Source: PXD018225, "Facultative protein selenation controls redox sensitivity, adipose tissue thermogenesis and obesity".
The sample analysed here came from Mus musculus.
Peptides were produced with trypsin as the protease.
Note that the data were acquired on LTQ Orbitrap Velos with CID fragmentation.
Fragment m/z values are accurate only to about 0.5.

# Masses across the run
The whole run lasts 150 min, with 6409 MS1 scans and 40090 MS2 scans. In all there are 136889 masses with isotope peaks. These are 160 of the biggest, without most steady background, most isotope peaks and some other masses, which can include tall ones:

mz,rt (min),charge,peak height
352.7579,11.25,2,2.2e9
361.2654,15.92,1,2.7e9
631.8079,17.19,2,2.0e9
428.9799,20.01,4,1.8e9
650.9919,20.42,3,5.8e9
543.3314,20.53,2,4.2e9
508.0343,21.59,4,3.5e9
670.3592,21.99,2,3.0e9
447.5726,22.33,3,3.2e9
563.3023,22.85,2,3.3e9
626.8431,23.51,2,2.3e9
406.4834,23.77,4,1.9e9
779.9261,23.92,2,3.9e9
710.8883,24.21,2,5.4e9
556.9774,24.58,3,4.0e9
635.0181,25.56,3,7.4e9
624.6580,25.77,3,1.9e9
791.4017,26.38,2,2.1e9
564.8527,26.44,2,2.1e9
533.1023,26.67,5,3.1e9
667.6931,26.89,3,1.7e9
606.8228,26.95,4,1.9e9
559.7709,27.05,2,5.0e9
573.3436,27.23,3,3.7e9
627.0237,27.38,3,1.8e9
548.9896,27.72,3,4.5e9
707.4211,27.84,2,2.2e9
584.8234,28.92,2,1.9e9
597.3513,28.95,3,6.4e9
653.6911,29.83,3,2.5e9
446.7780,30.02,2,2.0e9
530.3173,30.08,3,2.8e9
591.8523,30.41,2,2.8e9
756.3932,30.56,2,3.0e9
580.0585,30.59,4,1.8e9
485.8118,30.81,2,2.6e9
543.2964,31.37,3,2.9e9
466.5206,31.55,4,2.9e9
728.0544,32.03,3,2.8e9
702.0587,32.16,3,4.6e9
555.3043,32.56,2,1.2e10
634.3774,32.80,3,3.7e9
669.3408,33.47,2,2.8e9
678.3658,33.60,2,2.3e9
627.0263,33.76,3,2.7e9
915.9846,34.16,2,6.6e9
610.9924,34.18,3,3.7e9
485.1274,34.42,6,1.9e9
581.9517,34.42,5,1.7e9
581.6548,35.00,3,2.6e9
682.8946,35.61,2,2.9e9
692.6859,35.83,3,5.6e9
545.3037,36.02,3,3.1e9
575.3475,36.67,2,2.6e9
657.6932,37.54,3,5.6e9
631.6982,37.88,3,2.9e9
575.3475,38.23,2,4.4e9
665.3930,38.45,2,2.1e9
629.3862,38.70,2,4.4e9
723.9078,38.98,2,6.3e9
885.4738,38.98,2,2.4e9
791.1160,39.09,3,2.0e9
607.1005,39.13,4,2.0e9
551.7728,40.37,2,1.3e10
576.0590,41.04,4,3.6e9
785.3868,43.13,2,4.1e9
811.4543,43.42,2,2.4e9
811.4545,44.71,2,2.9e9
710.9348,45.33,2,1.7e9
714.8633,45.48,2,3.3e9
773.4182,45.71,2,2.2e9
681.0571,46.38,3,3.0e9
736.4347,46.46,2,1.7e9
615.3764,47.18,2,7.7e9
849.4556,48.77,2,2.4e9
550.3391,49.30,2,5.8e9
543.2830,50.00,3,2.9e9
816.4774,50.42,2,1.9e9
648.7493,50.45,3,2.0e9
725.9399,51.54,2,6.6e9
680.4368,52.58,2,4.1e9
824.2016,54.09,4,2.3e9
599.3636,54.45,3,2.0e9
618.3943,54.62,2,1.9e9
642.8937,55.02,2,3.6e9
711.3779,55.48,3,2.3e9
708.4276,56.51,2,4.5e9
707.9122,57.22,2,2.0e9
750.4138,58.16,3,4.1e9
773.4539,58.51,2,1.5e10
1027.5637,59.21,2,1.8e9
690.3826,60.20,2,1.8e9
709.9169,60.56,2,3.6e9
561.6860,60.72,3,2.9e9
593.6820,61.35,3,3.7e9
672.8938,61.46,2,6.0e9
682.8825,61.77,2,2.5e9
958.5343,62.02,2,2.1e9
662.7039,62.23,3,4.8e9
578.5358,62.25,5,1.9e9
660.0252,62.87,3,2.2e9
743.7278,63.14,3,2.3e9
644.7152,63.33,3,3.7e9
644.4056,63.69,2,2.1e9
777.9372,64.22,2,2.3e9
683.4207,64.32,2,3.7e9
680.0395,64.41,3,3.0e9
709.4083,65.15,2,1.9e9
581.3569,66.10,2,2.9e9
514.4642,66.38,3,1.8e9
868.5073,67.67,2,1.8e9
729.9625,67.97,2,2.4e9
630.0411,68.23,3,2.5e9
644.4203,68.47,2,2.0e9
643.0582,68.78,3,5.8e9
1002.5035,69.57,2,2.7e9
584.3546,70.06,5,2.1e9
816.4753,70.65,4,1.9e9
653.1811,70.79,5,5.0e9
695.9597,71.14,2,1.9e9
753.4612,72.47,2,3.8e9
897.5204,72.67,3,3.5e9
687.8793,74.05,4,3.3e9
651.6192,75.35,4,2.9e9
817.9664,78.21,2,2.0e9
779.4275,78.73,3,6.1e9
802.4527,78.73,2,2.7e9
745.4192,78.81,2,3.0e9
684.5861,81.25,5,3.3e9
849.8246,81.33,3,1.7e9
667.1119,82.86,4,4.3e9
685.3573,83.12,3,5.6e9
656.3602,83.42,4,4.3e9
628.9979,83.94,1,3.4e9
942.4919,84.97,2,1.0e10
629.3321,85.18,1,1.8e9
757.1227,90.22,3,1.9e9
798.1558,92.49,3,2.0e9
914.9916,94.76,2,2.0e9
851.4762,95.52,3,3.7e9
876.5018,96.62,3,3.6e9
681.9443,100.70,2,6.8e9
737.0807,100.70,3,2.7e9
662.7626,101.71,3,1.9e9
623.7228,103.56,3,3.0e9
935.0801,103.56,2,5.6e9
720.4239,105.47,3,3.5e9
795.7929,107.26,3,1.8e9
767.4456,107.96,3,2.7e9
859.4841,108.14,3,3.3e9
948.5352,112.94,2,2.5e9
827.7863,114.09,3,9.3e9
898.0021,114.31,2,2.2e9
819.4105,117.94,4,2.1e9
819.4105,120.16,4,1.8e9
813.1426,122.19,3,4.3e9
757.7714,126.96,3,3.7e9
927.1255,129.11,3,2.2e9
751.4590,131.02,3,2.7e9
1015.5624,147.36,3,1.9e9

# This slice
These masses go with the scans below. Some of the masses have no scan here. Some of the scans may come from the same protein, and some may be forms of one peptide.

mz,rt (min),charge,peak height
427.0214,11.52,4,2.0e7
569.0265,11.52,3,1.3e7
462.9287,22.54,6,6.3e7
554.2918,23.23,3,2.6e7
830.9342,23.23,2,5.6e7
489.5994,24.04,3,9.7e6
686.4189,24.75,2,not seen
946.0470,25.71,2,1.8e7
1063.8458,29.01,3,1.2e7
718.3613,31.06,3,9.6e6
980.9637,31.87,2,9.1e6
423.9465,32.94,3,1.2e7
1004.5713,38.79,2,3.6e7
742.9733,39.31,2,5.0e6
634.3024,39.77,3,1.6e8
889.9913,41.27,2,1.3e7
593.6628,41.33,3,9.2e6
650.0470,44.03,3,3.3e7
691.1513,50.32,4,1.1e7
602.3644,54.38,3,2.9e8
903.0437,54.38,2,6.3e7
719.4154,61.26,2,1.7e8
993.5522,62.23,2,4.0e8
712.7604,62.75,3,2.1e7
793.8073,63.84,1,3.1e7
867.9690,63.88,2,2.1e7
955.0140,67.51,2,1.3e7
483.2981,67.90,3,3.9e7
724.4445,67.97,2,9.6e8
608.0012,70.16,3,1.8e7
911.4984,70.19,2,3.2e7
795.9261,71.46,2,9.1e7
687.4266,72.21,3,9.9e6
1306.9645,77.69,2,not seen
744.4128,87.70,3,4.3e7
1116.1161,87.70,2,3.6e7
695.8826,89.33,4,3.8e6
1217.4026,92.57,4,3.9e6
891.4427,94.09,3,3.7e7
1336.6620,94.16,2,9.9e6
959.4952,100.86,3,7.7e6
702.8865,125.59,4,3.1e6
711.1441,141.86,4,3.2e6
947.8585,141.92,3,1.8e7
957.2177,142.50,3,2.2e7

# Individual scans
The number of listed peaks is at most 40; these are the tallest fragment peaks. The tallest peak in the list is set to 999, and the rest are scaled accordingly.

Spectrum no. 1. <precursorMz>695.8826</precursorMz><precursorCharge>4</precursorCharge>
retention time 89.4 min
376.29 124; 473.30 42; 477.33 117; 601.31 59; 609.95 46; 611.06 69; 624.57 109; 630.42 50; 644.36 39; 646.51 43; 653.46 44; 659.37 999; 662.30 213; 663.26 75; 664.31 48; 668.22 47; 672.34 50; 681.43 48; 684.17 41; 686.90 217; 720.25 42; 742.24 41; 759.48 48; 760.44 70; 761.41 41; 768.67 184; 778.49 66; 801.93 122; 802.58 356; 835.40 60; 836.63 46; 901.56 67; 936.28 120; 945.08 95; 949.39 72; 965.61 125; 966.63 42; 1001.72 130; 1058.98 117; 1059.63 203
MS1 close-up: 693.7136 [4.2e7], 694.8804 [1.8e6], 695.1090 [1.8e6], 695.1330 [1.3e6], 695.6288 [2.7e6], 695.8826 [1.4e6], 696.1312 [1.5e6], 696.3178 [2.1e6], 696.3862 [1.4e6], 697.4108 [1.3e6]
Ions assigned: none
Possible identities: none found

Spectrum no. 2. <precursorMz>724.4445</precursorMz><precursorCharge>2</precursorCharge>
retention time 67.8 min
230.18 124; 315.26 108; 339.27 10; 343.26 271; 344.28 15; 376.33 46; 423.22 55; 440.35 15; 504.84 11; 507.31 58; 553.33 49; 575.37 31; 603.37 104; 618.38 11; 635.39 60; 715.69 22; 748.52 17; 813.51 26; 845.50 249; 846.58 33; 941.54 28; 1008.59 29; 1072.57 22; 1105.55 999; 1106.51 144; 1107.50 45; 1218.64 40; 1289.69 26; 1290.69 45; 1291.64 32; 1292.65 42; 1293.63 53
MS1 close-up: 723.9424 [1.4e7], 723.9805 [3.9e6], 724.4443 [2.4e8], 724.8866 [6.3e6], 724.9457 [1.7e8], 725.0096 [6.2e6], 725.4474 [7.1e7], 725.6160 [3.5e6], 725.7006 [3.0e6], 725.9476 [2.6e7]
Ions assigned: 315.26 = a1; 343.26 = b1; 376.33 = y1; 440.35 = b2; 507.31 = y2; 553.33 = y7++; 575.37 = a3; 603.37 = b3; 618.38 = y3-NH3; 635.39 = y3; 813.51 = b5; 845.50 = y5; 846.58 = y5 isotope; 941.54 = b6; 1008.59 = y6; 1072.57 = b7; 1105.55 = y7; 1106.51 = y7 isotope
Possible identities:
1. (+229.16)-LPYPLQMK(+229.16) - confident, 99%
From: Endoplasmic reticulum membrane protein complex subunit 7 (Emc7, Q9EP72)

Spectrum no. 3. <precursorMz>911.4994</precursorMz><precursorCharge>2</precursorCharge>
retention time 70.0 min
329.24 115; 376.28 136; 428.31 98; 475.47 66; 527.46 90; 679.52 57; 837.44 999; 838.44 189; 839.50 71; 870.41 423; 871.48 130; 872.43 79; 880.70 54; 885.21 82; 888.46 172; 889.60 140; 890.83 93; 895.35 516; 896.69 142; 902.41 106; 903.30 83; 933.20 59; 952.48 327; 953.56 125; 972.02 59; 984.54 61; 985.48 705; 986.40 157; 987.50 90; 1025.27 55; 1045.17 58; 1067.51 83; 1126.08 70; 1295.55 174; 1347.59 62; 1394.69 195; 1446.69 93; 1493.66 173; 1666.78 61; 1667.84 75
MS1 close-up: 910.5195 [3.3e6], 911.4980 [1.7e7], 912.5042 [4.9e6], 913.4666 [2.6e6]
Ions assigned: 329.24 = b1; 376.28 = y1; 428.31 = b2; 475.47 = y2; 527.46 = b3; 679.52 = y4; 837.44 = y6; 838.44 = y6 isotope; 870.41 = b5; 871.48 = b5 isotope; 902.41 = p-H2O++; 952.48 = y7; 953.56 = y7 isotope; 985.48 = b6; 986.40 = b6 isotope; 1067.51 = y8; 1295.55 = y9; 1347.59 = b10; 1394.69 = y10; 1446.69 = b11; 1493.66 = y11
Possible identities:
1. (+229.16)-VVVC(+125.05)DN(+0.98)GTGFVK(+229.16) - confident, 98%
From: Actin-related protein 2 (Actr2, P61161)

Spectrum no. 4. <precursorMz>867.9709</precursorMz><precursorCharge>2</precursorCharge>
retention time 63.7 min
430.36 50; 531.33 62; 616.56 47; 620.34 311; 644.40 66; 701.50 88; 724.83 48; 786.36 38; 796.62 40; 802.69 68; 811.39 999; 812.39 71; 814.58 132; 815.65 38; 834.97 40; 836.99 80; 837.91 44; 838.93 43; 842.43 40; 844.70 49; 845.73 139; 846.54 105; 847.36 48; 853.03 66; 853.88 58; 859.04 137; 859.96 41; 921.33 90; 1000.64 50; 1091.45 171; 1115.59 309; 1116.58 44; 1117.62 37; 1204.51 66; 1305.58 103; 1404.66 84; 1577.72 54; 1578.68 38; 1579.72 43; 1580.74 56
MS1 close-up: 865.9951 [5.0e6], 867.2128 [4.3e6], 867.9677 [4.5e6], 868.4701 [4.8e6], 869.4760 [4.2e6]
Ions assigned: 430.36 = b2; 531.33 = b3; 616.56 = a4; 620.34 = y6; 644.40 = b4; 701.50 = b5; 796.62 = b6-H2O; 814.58 = b6; 815.65 = b6 isotope; 859.04 = p-H2O++; 921.33 = y8; 1000.64 = b7; 1091.45 = y10; 1115.59 = b8; 1116.58 = b8 isotope; 1204.51 = y11; 1305.58 = y12; 1404.66 = y13
Possible identities:
1. (+229.16)-TVTLGIWDTAGSER - confident, 99%
From: Ras-related protein Rab-24 (Rab24, P35290)

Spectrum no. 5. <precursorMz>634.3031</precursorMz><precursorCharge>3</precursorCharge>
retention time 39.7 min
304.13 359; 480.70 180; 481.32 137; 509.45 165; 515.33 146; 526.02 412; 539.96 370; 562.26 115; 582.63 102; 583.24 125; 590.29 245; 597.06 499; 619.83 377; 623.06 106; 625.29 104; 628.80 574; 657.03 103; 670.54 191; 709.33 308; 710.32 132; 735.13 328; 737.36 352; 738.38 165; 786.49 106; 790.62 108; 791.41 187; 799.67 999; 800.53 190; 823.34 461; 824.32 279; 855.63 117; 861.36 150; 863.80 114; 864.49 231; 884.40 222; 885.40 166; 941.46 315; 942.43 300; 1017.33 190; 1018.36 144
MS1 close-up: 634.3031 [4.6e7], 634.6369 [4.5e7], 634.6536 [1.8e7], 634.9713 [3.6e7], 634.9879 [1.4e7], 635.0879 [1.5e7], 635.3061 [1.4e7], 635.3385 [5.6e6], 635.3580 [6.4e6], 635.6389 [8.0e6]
Ions assigned: 304.13 = y2; 480.70 = y7++ or y11+++; 509.45 = y8++; 539.96 = b7++; 562.26 = y4; 583.24 = y9++; 590.29 = b3; 597.06 = b8++; 670.54 = b9++; 709.33 = y5; 710.32 = y5 isotope; 735.13 = b10++; 737.36 = b4; 738.38 = b4 isotope; 799.67 = b11++; 823.34 = y6; 824.32 = y6 isotope; 863.80 = b12++; 884.40 = b5; 941.46 = b6; 1017.33 = y8; 1018.36 = y8 isotope
Possible identities:
1. (+229.16)-MTQFFGHNFEEER - confident, 99%
From: DmX-like protein 1 (Dmxl1, Q6PNC0)

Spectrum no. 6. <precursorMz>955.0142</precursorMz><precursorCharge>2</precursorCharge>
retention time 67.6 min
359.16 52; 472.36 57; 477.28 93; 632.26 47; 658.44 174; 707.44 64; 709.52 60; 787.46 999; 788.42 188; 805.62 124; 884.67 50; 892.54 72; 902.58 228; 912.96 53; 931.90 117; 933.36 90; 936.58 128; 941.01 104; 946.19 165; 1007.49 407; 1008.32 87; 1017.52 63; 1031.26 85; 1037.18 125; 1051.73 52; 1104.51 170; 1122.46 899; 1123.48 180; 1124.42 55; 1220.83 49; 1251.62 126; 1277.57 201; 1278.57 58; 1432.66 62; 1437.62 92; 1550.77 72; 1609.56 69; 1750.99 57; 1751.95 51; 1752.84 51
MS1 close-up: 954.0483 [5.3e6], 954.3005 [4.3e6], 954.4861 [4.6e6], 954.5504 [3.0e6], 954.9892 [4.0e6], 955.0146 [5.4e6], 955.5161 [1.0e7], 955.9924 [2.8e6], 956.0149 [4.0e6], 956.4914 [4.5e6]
Ions assigned: 359.16 = b1; 472.36 = b2; 477.28 = y2; 658.44 = b3; 787.46 = y5; 788.42 = y5 isotope; 892.54 = b5; 902.58 = y6; 946.19 = p-H2O++; 1007.49 = b6; 1008.32 = b6 isotope; 1017.52 = y7; 1104.51 = y8; 1122.46 = b7; 1123.48 = b7 isotope; 1251.62 = y9; 1432.66 = b10; 1437.62 = y10; 1550.77 = y11
Possible identities:
1. (+229.16)-ELWFSDDPNVTK(+229.16) - confident, 99%
From: Apoptosis-inducing factor 1, mitochondrial (Aifm1, Q9Z0X1)

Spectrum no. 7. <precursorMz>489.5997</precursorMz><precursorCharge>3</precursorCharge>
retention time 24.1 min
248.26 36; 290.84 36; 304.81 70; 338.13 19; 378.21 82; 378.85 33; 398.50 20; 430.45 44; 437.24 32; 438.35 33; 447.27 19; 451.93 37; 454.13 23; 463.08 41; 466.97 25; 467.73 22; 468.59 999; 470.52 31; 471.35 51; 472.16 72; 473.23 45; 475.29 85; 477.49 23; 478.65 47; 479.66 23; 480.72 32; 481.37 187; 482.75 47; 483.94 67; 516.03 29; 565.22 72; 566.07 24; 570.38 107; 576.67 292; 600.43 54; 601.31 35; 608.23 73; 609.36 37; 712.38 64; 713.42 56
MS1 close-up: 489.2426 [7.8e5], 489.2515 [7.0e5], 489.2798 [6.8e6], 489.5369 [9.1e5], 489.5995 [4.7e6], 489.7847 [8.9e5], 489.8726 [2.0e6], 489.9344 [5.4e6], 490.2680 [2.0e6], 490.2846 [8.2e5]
Ions assigned: 338.13 = y2; 378.21 = b4++; 437.24 = y3; 471.35 = b2; 608.23 = b3; 609.36 = b3 isotope; 712.38 = y5
Possible identities:
1. (+229.16)-LQHM(+15.99)FQVYR - confident, 99%
From: Antigen-presenting glycoprotein CD1d1 (Cd1d1, P11609) (or a close relative)

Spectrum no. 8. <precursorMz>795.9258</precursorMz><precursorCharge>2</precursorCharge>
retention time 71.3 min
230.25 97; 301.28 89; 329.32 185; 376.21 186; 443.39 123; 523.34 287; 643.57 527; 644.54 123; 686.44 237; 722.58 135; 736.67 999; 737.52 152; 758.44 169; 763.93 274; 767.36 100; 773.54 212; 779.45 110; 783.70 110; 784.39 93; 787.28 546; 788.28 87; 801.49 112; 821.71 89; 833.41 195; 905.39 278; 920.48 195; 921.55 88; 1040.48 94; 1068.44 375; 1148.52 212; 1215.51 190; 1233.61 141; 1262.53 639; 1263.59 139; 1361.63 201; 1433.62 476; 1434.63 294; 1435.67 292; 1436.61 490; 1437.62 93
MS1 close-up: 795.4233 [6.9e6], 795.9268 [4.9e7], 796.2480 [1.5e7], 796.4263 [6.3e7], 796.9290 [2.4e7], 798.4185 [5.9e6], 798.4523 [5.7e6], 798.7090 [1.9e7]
Ions assigned: 301.28 = a1; 329.32 = b1; 376.21 = y1; 443.39 = b2; 523.34 = y2; 686.44 = y3; 758.44 = b4; 787.28 = p-H2O++; 833.41 = y4; 905.39 = b5; 920.48 = y5; 921.55 = y5 isotope; 1040.48 = a6; 1068.44 = b6; 1148.52 = y6; 1215.51 = b7; 1262.53 = y7; 1263.59 = y7 isotope
Possible identities:
1. (+229.16)-VNC(+125.05)SFYFK(+229.16) - confident, 99%
From: Splicing factor U2AF 35 kDa subunit (U2af1, Q9D883) (or a close relative)

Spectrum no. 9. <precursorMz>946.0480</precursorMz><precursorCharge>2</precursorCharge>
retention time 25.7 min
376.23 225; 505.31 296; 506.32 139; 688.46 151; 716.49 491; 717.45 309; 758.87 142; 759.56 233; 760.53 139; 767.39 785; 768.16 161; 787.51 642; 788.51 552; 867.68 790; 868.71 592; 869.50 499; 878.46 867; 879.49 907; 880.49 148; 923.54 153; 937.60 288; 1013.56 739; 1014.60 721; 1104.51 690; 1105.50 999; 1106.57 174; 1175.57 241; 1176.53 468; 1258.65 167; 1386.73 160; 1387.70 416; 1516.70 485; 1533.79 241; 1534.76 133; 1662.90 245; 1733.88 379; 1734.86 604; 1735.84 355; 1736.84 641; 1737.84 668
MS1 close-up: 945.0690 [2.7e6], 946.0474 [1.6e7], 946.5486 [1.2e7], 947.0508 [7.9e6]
Ions assigned: 376.23 = y1; 505.31 = y2; 688.46 = a2; 716.49 = b2; 759.56 = a3; 767.39 = y9++; 787.51 = b3; 878.46 = y5; 1013.56 = b5; 1104.51 = y7; 1175.57 = y8; 1386.73 = b8
Possible identities:
1. (+229.16)-EK(+229.16)APEPFEEK(+229.16) - confident, 99%
From: Large ribosomal subunit protein uL2m (Mrpl2, Q9D773)

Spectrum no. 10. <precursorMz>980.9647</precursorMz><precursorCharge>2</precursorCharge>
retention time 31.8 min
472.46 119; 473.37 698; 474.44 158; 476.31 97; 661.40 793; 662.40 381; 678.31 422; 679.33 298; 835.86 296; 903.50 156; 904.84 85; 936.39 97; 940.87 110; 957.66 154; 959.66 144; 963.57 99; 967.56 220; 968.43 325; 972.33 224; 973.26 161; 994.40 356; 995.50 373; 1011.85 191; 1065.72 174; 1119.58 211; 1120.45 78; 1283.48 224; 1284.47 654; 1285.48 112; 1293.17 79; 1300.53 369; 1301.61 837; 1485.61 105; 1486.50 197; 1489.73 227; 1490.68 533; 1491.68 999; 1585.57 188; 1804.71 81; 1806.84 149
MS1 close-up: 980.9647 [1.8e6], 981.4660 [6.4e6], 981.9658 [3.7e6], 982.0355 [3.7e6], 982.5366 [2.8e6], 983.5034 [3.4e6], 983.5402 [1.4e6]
Ions assigned: 476.31 = b2; 661.40 = y7; 662.40 = y7 isotope; 678.31 = b4; 967.56 = b7; 994.40 = y10; 1283.48 = y13; 1300.53 = b10; 1485.61 = y15
Possible identities:
1. (+229.16)-FVSDSSDSMDTGAGSIR - leaning, 80%
From: ATPase inhibitor, mitochondrial (Atp5if1, O35143), if the peptide is right

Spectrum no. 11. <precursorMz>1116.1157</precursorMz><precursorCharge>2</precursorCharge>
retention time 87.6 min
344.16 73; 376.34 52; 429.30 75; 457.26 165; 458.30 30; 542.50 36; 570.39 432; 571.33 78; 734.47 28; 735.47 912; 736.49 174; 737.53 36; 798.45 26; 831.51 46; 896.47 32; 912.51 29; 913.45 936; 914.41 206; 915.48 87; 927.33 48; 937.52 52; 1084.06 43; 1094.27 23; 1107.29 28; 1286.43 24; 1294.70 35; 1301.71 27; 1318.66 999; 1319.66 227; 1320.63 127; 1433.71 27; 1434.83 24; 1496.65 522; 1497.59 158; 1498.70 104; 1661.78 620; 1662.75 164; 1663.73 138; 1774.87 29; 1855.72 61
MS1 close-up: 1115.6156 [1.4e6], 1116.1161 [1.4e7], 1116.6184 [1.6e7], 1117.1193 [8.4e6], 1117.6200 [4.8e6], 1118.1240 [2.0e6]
Ions assigned: 344.16 = b1; 376.34 = y1; 429.30 = a2; 457.26 = b2; 542.50 = a3; 570.39 = b3; 571.33 = b3 isotope; 735.47 = y4; 736.49 = y4 isotope; 798.45 = b5; 831.51 = y13++; 896.47 = b6-NH3; 913.45 = b6; 914.41 = b6 isotope; 937.52 = y6; 1107.29 = p-H2O++; 1294.70 = b10; 1301.71 = y10-NH3; 1318.66 = y10; 1319.66 = y10 isotope; 1433.71 = y11; 1434.83 = y11 isotope; 1496.65 = b12; 1497.59 = b12 isotope; 1661.78 = y13; 1662.75 = y13 isotope; 1774.87 = y14
Possible identities:
1. (+229.16)-NLIPMDPNGLSDPYVK(+229.16) - confident, 99%
From: Protein kinase C alpha type (Prkca, P20444) (or a close relative)

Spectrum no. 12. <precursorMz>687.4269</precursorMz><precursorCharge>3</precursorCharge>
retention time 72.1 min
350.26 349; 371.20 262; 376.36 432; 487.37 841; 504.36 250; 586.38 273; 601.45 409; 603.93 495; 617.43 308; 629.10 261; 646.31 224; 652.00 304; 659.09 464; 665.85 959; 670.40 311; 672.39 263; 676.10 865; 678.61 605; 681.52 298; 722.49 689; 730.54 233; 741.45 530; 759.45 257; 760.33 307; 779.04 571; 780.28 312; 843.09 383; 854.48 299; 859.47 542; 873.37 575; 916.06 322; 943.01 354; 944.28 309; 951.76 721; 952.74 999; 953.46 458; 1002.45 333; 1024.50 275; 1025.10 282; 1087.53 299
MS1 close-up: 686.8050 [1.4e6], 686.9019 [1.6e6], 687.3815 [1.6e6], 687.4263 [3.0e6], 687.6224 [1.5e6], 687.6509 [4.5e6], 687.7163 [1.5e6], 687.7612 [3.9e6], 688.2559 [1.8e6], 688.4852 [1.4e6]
Ions assigned: 376.36 = y1; 504.36 = y2; 617.43 = y3; 665.85 = b8++; 681.52 = p-H2O+++; 722.49 = b9++; 730.54 = y4; 779.04 = b10++; 843.09 = b11++; 859.47 = y11++
Possible identities:
1. (+229.16)-LVEK(+229.16)GETDLIQK(+229.16) - tentative, 60%
2. (+229.16)-LSAK(+229.16)DVEELIQK(+229.16) - doubtful, 25%
Different peptides fit this precursor.

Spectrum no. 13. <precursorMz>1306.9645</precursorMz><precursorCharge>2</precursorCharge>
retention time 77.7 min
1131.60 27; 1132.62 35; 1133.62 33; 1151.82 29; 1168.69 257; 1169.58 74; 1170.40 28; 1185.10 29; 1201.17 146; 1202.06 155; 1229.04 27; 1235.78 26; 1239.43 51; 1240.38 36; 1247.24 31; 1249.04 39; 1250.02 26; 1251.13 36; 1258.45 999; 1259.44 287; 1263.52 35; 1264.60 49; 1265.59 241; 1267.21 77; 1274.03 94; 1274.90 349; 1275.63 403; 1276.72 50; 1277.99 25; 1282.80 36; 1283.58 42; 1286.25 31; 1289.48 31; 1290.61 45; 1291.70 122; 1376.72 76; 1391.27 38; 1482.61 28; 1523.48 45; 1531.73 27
Ions assigned: none
Possible identities: unassigned

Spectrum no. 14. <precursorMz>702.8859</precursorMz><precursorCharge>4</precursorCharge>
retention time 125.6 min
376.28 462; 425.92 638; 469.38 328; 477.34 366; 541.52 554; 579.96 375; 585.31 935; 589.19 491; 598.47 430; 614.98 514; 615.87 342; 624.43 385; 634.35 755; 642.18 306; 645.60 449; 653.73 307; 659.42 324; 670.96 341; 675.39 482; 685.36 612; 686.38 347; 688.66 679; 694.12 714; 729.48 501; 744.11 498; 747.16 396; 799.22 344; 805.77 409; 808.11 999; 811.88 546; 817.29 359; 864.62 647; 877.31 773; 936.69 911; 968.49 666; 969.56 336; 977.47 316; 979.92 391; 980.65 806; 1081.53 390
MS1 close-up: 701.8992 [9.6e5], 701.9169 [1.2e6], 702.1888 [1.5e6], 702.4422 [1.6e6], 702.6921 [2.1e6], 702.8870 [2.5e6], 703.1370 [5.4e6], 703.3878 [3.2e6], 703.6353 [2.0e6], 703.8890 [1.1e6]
Ions assigned: 376.28 = y1; 469.38 = a3; 477.34 = y2; 624.43 = y3; 744.11 = y13++; 747.16 = b13++; 808.11 = y14++; 864.62 = y15++; 968.49 = b8; 969.56 = b8 isotope; 1081.53 = b9
Possible identities:
1. (+229.16)-GPLLDDGALLQAVSAGAASPEFTK(+229.16) plus a sodium ion in place of a proton (+21.982 Da), site not determined - tentative, 40%
From: Protein FAM98A (Fam98a, Q3TJZ6), if the peptide is right

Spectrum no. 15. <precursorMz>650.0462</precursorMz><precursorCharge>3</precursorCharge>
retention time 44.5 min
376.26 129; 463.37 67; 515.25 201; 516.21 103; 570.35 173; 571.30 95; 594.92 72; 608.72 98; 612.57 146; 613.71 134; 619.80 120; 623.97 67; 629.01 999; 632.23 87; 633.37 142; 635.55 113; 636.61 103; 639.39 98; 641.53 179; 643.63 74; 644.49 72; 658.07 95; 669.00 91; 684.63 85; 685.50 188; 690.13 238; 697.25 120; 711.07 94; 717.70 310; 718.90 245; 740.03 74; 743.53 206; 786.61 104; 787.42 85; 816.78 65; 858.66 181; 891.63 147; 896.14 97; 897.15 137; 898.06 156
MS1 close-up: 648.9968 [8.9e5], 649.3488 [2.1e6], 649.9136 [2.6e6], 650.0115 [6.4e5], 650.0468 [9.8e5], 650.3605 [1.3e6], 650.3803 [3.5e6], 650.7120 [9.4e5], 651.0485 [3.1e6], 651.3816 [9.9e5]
Ions assigned: none
Possible identities: no confident match

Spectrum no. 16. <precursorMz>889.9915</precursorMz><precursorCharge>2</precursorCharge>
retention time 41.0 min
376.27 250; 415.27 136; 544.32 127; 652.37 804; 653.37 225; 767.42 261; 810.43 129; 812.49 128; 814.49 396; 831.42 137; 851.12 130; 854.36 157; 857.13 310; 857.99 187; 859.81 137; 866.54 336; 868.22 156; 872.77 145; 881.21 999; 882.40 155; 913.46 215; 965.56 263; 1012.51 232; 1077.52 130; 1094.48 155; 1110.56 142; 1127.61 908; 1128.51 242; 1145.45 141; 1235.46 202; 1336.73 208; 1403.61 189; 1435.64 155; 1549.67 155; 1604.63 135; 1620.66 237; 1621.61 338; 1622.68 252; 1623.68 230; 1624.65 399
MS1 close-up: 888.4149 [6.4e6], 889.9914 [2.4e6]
Ions assigned: 376.27 = y1; 415.27 = a2; 652.37 = y3; 653.37 = y3 isotope; 767.42 = y4; 814.49 = b5; 866.54 = y5; 881.21 = p-H2O++; 913.46 = b6; 965.56 = y6; 1012.51 = b7; 1077.52 = y7-NH3; 1094.48 = y7; 1110.56 = b8-NH3; 1127.61 = b8; 1128.51 = b8 isotope; 1336.73 = y9; 1403.61 = b10; 1435.64 = y10
Possible identities:
1. (+229.16)-NVNQEVVDFEK(+229.16) - confident, 99%
From: Protein HTATIP2 (Htatip2, Q9Z2G9)

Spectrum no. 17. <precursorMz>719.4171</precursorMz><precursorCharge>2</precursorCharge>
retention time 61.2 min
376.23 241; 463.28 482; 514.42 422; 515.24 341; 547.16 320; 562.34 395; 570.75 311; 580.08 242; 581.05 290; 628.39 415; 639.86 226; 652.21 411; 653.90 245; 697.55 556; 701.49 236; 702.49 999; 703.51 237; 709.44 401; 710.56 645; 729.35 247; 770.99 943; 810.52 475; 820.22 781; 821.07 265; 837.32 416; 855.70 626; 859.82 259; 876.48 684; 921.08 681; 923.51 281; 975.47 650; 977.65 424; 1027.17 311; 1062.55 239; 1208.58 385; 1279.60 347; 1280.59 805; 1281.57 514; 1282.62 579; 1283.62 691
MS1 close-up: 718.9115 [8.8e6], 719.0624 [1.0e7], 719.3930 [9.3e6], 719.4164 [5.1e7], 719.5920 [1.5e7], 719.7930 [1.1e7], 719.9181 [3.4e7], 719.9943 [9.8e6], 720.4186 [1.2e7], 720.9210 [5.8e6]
Ions assigned: 376.23 = y1; 463.28 = y2; 562.34 = y3; 628.39 = b3; 709.44 = y4; 710.56 = p-H2O++; 729.35 = b4; 810.52 = y5; 876.48 = b5; 923.51 = y6; 975.47 = b6; 1062.55 = b7
Possible identities:
1. (+229.16)-GC(+125.05)LTFVSK(+229.16) - confident, 99%
From: Actin-related protein 2/3 complex subunit 1A (Arpc1a, Q9R0Q6)

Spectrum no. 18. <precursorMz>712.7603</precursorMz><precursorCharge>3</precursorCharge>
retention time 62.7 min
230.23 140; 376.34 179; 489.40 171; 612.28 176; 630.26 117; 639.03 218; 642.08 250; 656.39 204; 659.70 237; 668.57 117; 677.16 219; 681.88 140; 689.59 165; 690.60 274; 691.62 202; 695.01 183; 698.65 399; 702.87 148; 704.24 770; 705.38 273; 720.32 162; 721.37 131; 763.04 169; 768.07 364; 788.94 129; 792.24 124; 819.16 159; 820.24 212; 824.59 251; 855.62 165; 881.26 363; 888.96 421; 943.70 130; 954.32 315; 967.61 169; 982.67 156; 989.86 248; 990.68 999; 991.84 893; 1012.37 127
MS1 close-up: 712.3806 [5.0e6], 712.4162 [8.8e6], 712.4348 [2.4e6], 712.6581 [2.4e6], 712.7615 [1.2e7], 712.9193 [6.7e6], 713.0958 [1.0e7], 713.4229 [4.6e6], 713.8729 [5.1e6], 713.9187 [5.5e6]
Ions assigned: 376.34 = y1; 489.40 = y2; 659.70 = y7++; 690.60 = b4; 695.01 = b8-H2O++; 704.24 = b8++; 768.07 = b9++; 788.94 = y9++; 824.59 = b10++; 881.26 = b11++; 888.96 = y11++
Possible identities:
1. (+229.16)-MSLEETK(+229.16)EQILK(+229.16) - confident, 99%
From: G protein pathway suppressor 2 (Gps2, Q921N8)

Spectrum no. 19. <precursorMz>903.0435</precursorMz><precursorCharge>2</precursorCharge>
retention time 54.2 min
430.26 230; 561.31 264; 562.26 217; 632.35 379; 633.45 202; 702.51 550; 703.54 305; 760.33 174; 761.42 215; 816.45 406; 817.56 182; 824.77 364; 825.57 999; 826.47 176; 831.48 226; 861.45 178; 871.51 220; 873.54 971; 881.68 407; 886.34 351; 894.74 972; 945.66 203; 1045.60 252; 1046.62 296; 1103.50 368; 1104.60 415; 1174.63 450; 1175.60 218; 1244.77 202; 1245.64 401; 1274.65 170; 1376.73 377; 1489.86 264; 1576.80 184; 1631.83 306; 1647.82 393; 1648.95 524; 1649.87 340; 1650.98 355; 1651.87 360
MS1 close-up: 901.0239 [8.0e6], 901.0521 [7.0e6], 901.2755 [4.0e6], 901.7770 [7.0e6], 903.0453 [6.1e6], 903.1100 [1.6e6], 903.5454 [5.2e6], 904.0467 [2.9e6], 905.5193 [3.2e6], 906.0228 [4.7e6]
Ions assigned: 430.26 = b2; 561.31 = b3; 632.35 = b4; 633.45 = b4 isotope; 702.51 = y4; 703.54 = y4 isotope; 760.33 = b5; 831.48 = y5; 861.45 = b6; 1045.60 = y7; 1103.50 = b8; 1174.63 = b9; 1175.60 = b9 isotope; 1244.77 = y9
Possible identities:
1. (+229.16)-SLMAQTLEAVK(+229.16)R - confident, 99%
From: Small ribosomal subunit protein uS7m (Mrps7, Q80X85)

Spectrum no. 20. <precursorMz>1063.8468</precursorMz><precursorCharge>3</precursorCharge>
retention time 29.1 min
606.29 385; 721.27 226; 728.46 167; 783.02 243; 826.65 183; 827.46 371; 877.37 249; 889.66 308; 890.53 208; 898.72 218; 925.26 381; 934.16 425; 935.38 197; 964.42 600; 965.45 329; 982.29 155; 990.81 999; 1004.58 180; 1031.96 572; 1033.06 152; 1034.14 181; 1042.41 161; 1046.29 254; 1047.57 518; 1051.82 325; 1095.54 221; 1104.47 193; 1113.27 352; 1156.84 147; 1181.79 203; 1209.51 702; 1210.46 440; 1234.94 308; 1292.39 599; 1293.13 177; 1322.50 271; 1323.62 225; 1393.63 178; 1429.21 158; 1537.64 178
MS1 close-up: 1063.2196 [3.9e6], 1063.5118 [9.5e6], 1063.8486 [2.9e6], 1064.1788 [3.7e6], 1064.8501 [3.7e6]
Ions assigned: 606.29 = y6; 721.27 = y7; 728.46 = b4; 783.02 = b13++; 826.65 = b14++; 827.46 = b5; 877.37 = y9; 889.66 = b16-H2O++; 898.72 = b16++; 934.16 = b17++; 964.42 = y10; 965.45 = y10 isotope; 990.81 = b18++ or y21++; 1034.14 = y22++; 1047.57 = b19++; 1095.54 = y11; 1113.27 = b20++ or y24++; 1156.84 = b21++; 1181.79 = y25++; 1209.51 = y12; 1210.46 = y12 isotope; 1234.94 = b23++; 1292.39 = b24++; 1322.50 = y13; 1323.62 = y13 isotope; 1393.63 = y14; 1537.64 = y16
Possible identities:
1. (+229.16)-LEQQVHSASSGPNSGSAINMSGVDSGEGTR picked at isotope +1 - confident, 98%
From: Golgin subfamily A member 5 (Golga5, Q9QYE6)

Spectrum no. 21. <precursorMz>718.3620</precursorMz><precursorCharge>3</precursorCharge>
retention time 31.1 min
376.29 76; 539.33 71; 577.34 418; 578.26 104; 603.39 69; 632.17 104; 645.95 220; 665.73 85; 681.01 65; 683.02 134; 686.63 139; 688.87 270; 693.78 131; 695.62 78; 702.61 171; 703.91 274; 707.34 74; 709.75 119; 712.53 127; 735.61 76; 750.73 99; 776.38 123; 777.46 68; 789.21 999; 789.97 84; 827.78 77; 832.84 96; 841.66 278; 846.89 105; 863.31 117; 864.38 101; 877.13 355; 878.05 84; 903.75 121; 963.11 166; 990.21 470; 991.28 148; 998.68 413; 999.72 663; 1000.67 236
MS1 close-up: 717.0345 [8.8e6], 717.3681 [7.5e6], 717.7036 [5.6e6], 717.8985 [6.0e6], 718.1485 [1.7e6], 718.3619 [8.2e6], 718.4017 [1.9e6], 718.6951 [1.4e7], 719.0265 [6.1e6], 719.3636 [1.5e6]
Ions assigned: 577.34 = b3; 578.26 = b3 isotope; 603.39 = y5; 645.95 = b7++; 712.53 = p-H2O+++; 776.38 = b9++; 789.21 = y11++; 841.66 = b10++; 846.89 = y12++; 863.31 = y7; 877.13 = b11++; 990.21 = b13++
Possible identities:
1. (+229.16)-TMDAGC(+125.05)K(+229.16)PYMAPER - fairly confident, 95%
From: Dual specificity mitogen-activated protein kinase kinase 3 (Map2k3, O09110)

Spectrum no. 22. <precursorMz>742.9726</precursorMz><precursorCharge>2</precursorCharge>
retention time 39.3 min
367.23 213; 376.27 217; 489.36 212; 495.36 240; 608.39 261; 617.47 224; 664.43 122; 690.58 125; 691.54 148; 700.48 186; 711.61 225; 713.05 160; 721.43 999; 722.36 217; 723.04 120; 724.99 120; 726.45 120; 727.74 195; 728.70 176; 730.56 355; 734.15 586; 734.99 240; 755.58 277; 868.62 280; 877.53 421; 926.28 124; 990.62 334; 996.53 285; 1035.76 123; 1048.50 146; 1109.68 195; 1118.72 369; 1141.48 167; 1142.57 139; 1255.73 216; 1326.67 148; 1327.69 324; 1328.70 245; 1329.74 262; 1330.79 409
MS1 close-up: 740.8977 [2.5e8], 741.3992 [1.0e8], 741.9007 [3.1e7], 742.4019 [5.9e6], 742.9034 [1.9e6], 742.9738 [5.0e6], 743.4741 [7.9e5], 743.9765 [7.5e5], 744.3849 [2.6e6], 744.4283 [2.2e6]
Ions assigned: 367.23 = b1; 376.27 = y1; 489.36 = y2; 495.36 = b2; 608.39 = b3; 617.47 = y3; 730.56 = y4; 734.15 = p-H2O++; 755.58 = b4; 868.62 = b5; 877.53 = y5; 990.62 = y6; 996.53 = b6; 1109.68 = b7; 1118.72 = y7
Possible identities:
1. (+229.16)-HQLFLQLK(+229.16) - confident, 99%
From: G protein pathway suppressor 2 (Gps2, Q921N8)

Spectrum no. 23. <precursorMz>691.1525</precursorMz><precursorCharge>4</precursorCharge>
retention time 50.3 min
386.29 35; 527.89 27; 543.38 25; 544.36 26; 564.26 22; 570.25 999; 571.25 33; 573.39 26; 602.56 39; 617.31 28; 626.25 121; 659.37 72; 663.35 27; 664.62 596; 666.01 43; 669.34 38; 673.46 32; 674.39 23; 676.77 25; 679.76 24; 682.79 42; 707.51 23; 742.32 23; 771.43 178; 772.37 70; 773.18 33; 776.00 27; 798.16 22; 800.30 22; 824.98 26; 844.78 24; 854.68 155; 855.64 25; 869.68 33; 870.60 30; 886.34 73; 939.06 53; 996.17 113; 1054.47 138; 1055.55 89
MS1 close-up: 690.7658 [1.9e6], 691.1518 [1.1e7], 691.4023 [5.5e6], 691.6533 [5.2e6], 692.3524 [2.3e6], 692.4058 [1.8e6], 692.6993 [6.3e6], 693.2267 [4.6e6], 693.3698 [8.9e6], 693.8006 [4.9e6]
Ions assigned: 527.89 = y10++; 570.25 = b11+++; 573.39 = y5; 626.25 = b13+++ or y17+++; 664.62 = b14+++; 771.43 = y7; 772.37 = y7 isotope; 854.68 = b11++; 886.34 = y8; 996.17 = b14++; 1054.47 = y10; 1055.55 = y10 isotope
Possible identities:
1. (+229.16)-QLK(+229.16)GDRPIILDPADPTNNLGR - fairly confident, 90%
From: 2'-5'-oligoadenylate synthase-like protein 2 (Oasl2, Q9Z2F2)

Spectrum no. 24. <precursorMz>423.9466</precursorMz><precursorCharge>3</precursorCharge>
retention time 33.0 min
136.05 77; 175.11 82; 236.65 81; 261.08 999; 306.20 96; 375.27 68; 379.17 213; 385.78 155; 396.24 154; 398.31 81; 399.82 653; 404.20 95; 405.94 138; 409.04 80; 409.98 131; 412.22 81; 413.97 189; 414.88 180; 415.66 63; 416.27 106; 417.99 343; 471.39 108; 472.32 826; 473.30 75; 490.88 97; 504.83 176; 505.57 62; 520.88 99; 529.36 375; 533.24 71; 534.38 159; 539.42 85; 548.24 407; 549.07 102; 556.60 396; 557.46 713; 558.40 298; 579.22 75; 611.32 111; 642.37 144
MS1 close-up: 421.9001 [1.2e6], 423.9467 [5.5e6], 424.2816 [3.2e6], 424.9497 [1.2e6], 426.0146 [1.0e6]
Ions assigned: 175.11 = y1; 236.65 = y4++; 375.27 = y3; 398.31 = b2-H2O; 399.82 = b5++; 416.27 = b2; 417.99 = p-H2O+++; 471.39 = y8++; 472.32 = y4; 473.30 = y4 isotope; 504.83 = b7++; 529.36 = b3; 539.42 = b8-H2O++; 548.24 = b8++; 642.37 = b4
Possible identities:
1. (+229.16)-VSLLRPLSR - confident, 99%
From: Hexosyltransferase (mKIAA1402, Q80TE1)

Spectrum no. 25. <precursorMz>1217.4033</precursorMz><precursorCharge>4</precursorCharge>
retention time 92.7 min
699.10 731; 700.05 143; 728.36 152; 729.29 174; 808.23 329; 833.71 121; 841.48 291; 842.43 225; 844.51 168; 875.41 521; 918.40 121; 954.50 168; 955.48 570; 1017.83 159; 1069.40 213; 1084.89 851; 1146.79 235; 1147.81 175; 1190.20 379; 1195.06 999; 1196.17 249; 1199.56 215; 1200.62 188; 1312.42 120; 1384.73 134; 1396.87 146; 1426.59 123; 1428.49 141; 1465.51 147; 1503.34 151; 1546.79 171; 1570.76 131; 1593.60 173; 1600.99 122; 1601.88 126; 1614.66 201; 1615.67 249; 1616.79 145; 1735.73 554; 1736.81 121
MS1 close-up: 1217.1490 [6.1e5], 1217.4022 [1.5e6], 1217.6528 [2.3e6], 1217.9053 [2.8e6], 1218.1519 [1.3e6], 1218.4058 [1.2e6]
Ions assigned: 699.10 = b9++; 833.71 = b12++; 844.51 = y7; 955.48 = y8-H2O; 1084.89 = b25+++; 1146.79 = b27+++; 1312.42 = b19++; 1384.73 = b34+++; 1396.87 = b9; 1428.49 = y13; 1600.99 = y28++; 1614.66 = y15; 1615.67 = y15 isotope; 1735.73 = y31++
Possible identities:
1. (+229.16)-IALALNK(+229.16)VDGPDVALK(+229.16)DSDQVAQSDGEESPAAEEQLLGER picked at isotope +1 - tentative, 60%
From: Protein transport protein Sec31A (Sec31a, Q3UPL0), if the peptide is right

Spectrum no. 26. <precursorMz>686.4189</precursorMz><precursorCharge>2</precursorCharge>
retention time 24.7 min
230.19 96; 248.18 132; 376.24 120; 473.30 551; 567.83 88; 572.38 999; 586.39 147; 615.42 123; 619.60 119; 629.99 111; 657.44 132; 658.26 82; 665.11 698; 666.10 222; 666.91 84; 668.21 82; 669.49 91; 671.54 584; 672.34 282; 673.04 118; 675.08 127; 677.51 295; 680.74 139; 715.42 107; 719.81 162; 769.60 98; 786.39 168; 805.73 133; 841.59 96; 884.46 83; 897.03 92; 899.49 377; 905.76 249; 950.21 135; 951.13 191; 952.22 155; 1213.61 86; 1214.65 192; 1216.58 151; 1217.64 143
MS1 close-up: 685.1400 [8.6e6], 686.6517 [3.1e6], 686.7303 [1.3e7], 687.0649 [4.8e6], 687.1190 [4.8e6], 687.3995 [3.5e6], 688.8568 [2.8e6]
Ions assigned: 376.24 = y1; 473.30 = y2; 572.38 = y6++; 586.39 = y3 or b3; 629.99 = y7++; 657.44 = y4; 677.51 = p-H2O++; 715.42 = b4; 786.39 = b5 or y5; 899.49 = b6
Possible identities:
1. (+42.01)-ADK(+229.16)EALPK(+229.16) - confident, 99%
From: Protein HTATIP2 (Htatip2, Q9Z2G9)

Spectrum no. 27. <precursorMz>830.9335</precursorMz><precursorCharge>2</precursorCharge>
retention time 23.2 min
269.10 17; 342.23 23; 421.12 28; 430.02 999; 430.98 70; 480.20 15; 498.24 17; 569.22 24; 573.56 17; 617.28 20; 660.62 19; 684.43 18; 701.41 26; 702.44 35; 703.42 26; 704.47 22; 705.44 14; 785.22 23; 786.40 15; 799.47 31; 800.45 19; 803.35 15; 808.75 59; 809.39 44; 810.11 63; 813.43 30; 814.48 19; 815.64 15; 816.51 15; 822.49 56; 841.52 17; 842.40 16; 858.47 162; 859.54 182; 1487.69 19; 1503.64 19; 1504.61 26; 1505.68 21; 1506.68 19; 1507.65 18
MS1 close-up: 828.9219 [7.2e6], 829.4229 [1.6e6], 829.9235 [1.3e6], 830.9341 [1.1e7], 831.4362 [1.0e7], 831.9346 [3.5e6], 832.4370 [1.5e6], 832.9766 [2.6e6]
Ions assigned: 342.23 = b2; 569.22 = b5-H2O; 785.22 = b7-H2O; 786.40 = b7-H2O isotope; 803.35 = b7; 858.47 = y5
Possible identities:
1. C(+125.05)LSSATDPQTK(+229.16)R - fairly confident, 90%
From: Protein transport protein Sec31A (Sec31a, Q3UPL0)

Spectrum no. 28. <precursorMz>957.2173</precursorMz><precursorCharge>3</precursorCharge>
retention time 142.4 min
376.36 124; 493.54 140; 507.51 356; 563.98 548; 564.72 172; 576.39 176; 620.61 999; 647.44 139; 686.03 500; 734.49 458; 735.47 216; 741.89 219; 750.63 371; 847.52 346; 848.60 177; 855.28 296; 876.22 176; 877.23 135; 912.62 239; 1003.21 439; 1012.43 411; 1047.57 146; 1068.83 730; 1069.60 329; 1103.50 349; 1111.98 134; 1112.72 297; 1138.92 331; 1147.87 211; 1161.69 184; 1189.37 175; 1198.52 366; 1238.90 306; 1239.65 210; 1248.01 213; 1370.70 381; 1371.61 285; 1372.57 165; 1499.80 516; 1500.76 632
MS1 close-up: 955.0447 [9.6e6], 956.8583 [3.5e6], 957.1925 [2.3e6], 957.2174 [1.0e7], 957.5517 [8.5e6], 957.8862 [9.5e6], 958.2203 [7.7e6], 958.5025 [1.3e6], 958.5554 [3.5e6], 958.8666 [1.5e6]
Ions assigned: 376.36 = y1; 507.51 = b7++; 563.98 = b8++; 576.39 = y3; 620.61 = b9++; 647.44 = y4; 686.03 = b10++; 734.49 = y5 or b11++; 750.63 = y12++; 847.52 = y6; 848.60 = y6 isotope; 855.28 = b13++; 876.22 = b6; 1003.21 = b16-H2O++; 1012.43 = b16++; 1047.57 = y8; 1068.83 = b17++; 1103.50 = y18++; 1111.98 = b18++; 1138.92 = y19++ or b19-H2O++; 1147.87 = b19++; 1161.69 = y9; 1189.37 = b20-H2O++; 1198.52 = b20++; 1238.90 = b21-H2O++ or y21++; 1248.01 = b21++; 1370.70 = b10; 1371.61 = b10 isotope; 1499.80 = y12
Possible identities:
1. (+229.16)-YLSAPDHLLMPQLNSLLSATVK(+229.16) - confident, 99%
From: Conserved oligomeric Golgi complex subunit 6 (Cog6, Q8R3I3)

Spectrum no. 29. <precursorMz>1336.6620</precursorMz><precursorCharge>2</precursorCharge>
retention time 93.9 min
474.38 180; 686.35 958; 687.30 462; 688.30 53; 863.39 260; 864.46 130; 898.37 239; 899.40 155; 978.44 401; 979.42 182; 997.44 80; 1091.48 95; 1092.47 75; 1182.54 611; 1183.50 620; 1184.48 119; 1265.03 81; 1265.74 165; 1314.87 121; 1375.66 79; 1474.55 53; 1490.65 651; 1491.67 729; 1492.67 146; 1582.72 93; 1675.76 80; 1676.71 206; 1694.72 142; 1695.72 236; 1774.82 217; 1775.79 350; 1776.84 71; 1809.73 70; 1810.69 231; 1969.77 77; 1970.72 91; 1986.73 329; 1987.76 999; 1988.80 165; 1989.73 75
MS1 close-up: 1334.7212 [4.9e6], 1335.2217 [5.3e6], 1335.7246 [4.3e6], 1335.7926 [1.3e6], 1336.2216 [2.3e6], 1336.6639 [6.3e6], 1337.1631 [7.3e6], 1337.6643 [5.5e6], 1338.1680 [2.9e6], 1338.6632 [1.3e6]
Ions assigned: 474.38 = y4; 686.35 = y6; 687.30 = y6 isotope; 863.39 = b6; 864.46 = b6 isotope; 898.37 = y8; 899.40 = y8 isotope; 978.44 = b7; 997.44 = y9; 1091.48 = b8; 1092.47 = b8 isotope; 1182.54 = y11; 1375.66 = b11; 1490.65 = b12; 1491.67 = b12 isotope; 1675.76 = b14; 1676.71 = y16-H2O; 1694.72 = y16; 1774.82 = b15; 1809.73 = y17; 1969.77 = b17-NH3; 1970.72 = b17-NH3 isotope; 1986.73 = b17
Possible identities:
1. (+229.16)-SFLGNDDIGNLDGQVPDPDDLAR - fairly confident, 90%
From: E3 SUMO-protein ligase RanBP2 (Ranbp2, Q9ERU9)

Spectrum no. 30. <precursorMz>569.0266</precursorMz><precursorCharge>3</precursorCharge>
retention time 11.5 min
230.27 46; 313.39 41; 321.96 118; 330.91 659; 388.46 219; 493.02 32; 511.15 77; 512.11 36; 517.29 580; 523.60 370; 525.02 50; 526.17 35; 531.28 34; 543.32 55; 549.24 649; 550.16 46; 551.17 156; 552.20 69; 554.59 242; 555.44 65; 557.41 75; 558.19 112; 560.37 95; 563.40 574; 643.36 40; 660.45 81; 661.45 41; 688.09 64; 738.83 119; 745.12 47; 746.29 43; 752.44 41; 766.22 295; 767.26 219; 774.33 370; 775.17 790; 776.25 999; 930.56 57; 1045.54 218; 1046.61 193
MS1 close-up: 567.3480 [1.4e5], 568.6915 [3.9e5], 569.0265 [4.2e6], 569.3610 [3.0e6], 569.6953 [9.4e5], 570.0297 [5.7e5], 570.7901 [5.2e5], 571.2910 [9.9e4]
Ions assigned: 330.91 = b1 or y3++; 388.46 = y4++; 523.60 = b5++; 643.36 = y3-NH3; 660.45 = y3; 661.45 = y3 isotope; 688.09 = y7++; 766.22 = b7++; 775.17 = y4; 930.56 = b4; 1045.54 = b5
Possible identities:
1. (+229.16)-TIK(+229.16)EDQK(+229.16)R - fairly confident, 90%
From: Apoptosis-inducing factor 1, mitochondrial (Aifm1, Q9Z0X1)

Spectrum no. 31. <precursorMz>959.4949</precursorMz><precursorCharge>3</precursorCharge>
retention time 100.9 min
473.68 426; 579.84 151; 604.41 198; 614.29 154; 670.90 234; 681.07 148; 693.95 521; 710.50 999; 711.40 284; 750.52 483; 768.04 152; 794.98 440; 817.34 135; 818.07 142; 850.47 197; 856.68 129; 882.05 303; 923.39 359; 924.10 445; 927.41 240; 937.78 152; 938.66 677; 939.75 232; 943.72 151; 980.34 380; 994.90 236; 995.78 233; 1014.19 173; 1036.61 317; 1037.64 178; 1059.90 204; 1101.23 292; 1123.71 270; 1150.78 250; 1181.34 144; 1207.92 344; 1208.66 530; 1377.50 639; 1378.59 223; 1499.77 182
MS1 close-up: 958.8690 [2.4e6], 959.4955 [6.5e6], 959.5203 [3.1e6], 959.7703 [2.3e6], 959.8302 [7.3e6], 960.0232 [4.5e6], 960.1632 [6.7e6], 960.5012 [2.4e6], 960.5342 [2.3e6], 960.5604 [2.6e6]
Ions assigned: 579.84 = b6++; 693.95 = b7++; 750.52 = b8++; 850.47 = y8; 856.68 = b10++; 1014.19 = b13++; 1036.61 = y10; 1037.64 = y10 isotope; 1059.90 = b5; 1377.50 = y13; 1378.59 = y13 isotope; 1499.77 = b8
Possible identities:
1. (+229.16)-MK(+229.16)LDIVC(+125.05)IPDEADMGTADSLR - fairly confident, 90%
From: Translation initiation factor eIF2B subunit gamma (Eif2b3, B1AUN2)

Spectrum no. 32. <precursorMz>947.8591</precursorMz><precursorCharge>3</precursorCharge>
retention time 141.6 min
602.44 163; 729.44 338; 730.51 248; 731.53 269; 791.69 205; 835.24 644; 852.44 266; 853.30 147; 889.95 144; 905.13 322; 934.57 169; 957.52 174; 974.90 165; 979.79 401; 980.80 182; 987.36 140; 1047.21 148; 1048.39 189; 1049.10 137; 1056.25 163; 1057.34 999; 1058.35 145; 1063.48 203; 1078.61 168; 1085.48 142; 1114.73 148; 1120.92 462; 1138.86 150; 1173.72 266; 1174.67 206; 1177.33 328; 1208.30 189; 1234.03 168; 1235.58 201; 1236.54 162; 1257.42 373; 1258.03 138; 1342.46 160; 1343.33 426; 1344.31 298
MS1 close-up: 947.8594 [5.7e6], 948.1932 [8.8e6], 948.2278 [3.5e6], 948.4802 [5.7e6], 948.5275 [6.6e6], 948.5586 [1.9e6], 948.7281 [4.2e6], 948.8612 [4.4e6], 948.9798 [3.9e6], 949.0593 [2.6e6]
Ions assigned: 602.44 = y3; 729.44 = b4; 731.53 = y4; 835.24 = b12++; 957.52 = b6; 1047.21 = b15-H2O++; 1056.25 = b15++; 1057.34 = y15++; 1114.73 = y16++; 1120.92 = b16++; 1173.72 = y7; 1174.67 = y7 isotope; 1177.33 = b17++; 1234.03 = b18++; 1257.42 = y18++
Possible identities:
1. (+229.16)-VVWDLDRPLETDC(+125.05)TLELLK(+229.16) - confident, 99%
From: Threonine--tRNA ligase 1, cytoplasmic (Tars1, Q9D0R2)

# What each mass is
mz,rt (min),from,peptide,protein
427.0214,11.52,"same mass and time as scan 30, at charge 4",(+229.16)-TIK(+229.16)EDQK(+229.16)R,Aifm1
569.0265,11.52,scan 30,(+229.16)-TIK(+229.16)EDQK(+229.16)R,Aifm1
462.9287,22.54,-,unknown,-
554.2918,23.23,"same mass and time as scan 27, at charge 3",C(+125.05)LSSATDPQTK(+229.16)R,Sec31a
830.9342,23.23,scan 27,C(+125.05)LSSATDPQTK(+229.16)R,Sec31a
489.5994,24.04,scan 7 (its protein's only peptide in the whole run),(+229.16)-LQHM(+15.99)FQVYR,Cd1d1 (or a close relative) (rests on one peptide)
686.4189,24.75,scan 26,(+42.01)-ADK(+229.16)EALPK(+229.16),Htatip2
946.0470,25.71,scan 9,(+229.16)-EK(+229.16)APEPFEEK(+229.16),Mrpl2
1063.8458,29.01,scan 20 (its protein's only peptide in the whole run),(+229.16)-LEQQVHSASSGPNSGSAINMSGVDSGEGTR picked at isotope +1,Golga5 (rests on one peptide)
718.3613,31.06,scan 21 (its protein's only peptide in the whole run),(+229.16)-TMDAGC(+125.05)K(+229.16)PYMAPER,Map2k3 (rests on one peptide)
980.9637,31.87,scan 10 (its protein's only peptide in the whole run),(+229.16)-FVSDSSDSMDTGAGSIR (uncertain),"Atp5if1, if the peptide is right (rests on one peptide)"
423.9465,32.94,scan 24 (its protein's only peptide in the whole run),(+229.16)-VSLLRPLSR,Hexosyltransferase (Q80TE1) (rests on one peptide)
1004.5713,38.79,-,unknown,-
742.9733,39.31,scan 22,(+229.16)-HQLFLQLK(+229.16),Gps2
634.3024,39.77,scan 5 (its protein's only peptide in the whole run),(+229.16)-MTQFFGHNFEEER,Dmxl1 (rests on one peptide)
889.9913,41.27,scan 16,(+229.16)-NVNQEVVDFEK(+229.16),Htatip2
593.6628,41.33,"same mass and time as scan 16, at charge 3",(+229.16)-NVNQEVVDFEK(+229.16),Htatip2
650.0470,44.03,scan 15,unknown,-
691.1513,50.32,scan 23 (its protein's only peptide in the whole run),(+229.16)-QLK(+229.16)GDRPIILDPADPTNNLGR,Oasl2 (rests on one peptide)
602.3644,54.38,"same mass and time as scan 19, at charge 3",(+229.16)-SLMAQTLEAVK(+229.16)R,Mrps7
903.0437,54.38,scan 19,(+229.16)-SLMAQTLEAVK(+229.16)R,Mrps7
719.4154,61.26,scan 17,(+229.16)-GC(+125.05)LTFVSK(+229.16),Arpc1a
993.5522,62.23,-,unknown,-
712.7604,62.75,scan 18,(+229.16)-MSLEETK(+229.16)EQILK(+229.16),Gps2
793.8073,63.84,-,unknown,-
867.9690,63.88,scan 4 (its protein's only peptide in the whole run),(+229.16)-TVTLGIWDTAGSER,Rab24 (rests on one peptide)
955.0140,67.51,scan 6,(+229.16)-ELWFSDDPNVTK(+229.16),Aifm1
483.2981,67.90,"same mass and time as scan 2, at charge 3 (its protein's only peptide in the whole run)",(+229.16)-LPYPLQMK(+229.16),Emc7 (rests on one peptide)
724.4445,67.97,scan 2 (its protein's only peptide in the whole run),(+229.16)-LPYPLQMK(+229.16),Emc7 (rests on one peptide)
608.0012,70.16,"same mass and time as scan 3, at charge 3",(+229.16)-VVVC(+125.05)DN(+0.98)GTGFVK(+229.16),Actr2
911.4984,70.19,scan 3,(+229.16)-VVVC(+125.05)DN(+0.98)GTGFVK(+229.16),Actr2
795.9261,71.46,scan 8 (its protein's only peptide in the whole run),(+229.16)-VNC(+125.05)SFYFK(+229.16),U2af1 (or a close relative) (rests on one peptide)
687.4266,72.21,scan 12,(+229.16)-LVEK(+229.16)GETDLIQK(+229.16) (uncertain),-
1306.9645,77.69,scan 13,unknown,-
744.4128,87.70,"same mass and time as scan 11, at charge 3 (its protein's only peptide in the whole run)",(+229.16)-NLIPMDPNGLSDPYVK(+229.16),Prkca (or a close relative) (rests on one peptide)
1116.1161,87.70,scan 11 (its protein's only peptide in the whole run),(+229.16)-NLIPMDPNGLSDPYVK(+229.16),Prkca (or a close relative) (rests on one peptide)
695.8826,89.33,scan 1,unknown,-
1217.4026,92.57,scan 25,(+229.16)-IALALNK(+229.16)VDGPDVALK(+229.16)DSDQVAQSDGEESPAAEEQLLGER picked at isotope +1 (uncertain),"Sec31a, if the peptide is right"
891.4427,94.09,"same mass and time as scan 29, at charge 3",(+229.16)-SFLGNDDIGNLDGQVPDPDDLAR,Ranbp2
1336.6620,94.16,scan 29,(+229.16)-SFLGNDDIGNLDGQVPDPDDLAR,Ranbp2
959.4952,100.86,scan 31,(+229.16)-MK(+229.16)LDIVC(+125.05)IPDEADMGTADSLR,Eif2b3
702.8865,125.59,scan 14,(+229.16)-GPLLDDGALLQAVSAGAASPEFTK(+229.16) with a sodium ion in place of a proton (+21.982 Da); the site is not settled (only a guess),"Fam98a, if the peptide is right"
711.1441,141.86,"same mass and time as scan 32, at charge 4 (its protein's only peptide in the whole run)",(+229.16)-VVWDLDRPLETDC(+125.05)TLELLK(+229.16),Tars1 (rests on one peptide)
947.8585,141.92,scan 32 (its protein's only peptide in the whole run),(+229.16)-VVWDLDRPLETDC(+125.05)TLELLK(+229.16),Tars1 (rests on one peptide)
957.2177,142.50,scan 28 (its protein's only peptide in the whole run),(+229.16)-YLSAPDHLLMPQLNSLLSATVK(+229.16),Cog6 (rests on one peptide)

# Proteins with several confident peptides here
- Scans 6 and 30: 2 peptides of Apoptosis-inducing factor 1, mitochondrial (Aifm1, Q9Z0X1). These scans cover residues 86-93 and 177-188 of its 612 residues.
- Scans 16 and 26: 2 peptides of Protein HTATIP2 (Htatip2, Q9Z2G9). These scans cover residues 2-9 and 64-74 of its 242 residues.
- Scans 18 and 22: 2 peptides of G protein pathway suppressor 2 (Gps2, Q921N8). These scans cover residues 60-71 and 84-91 of its 327 residues.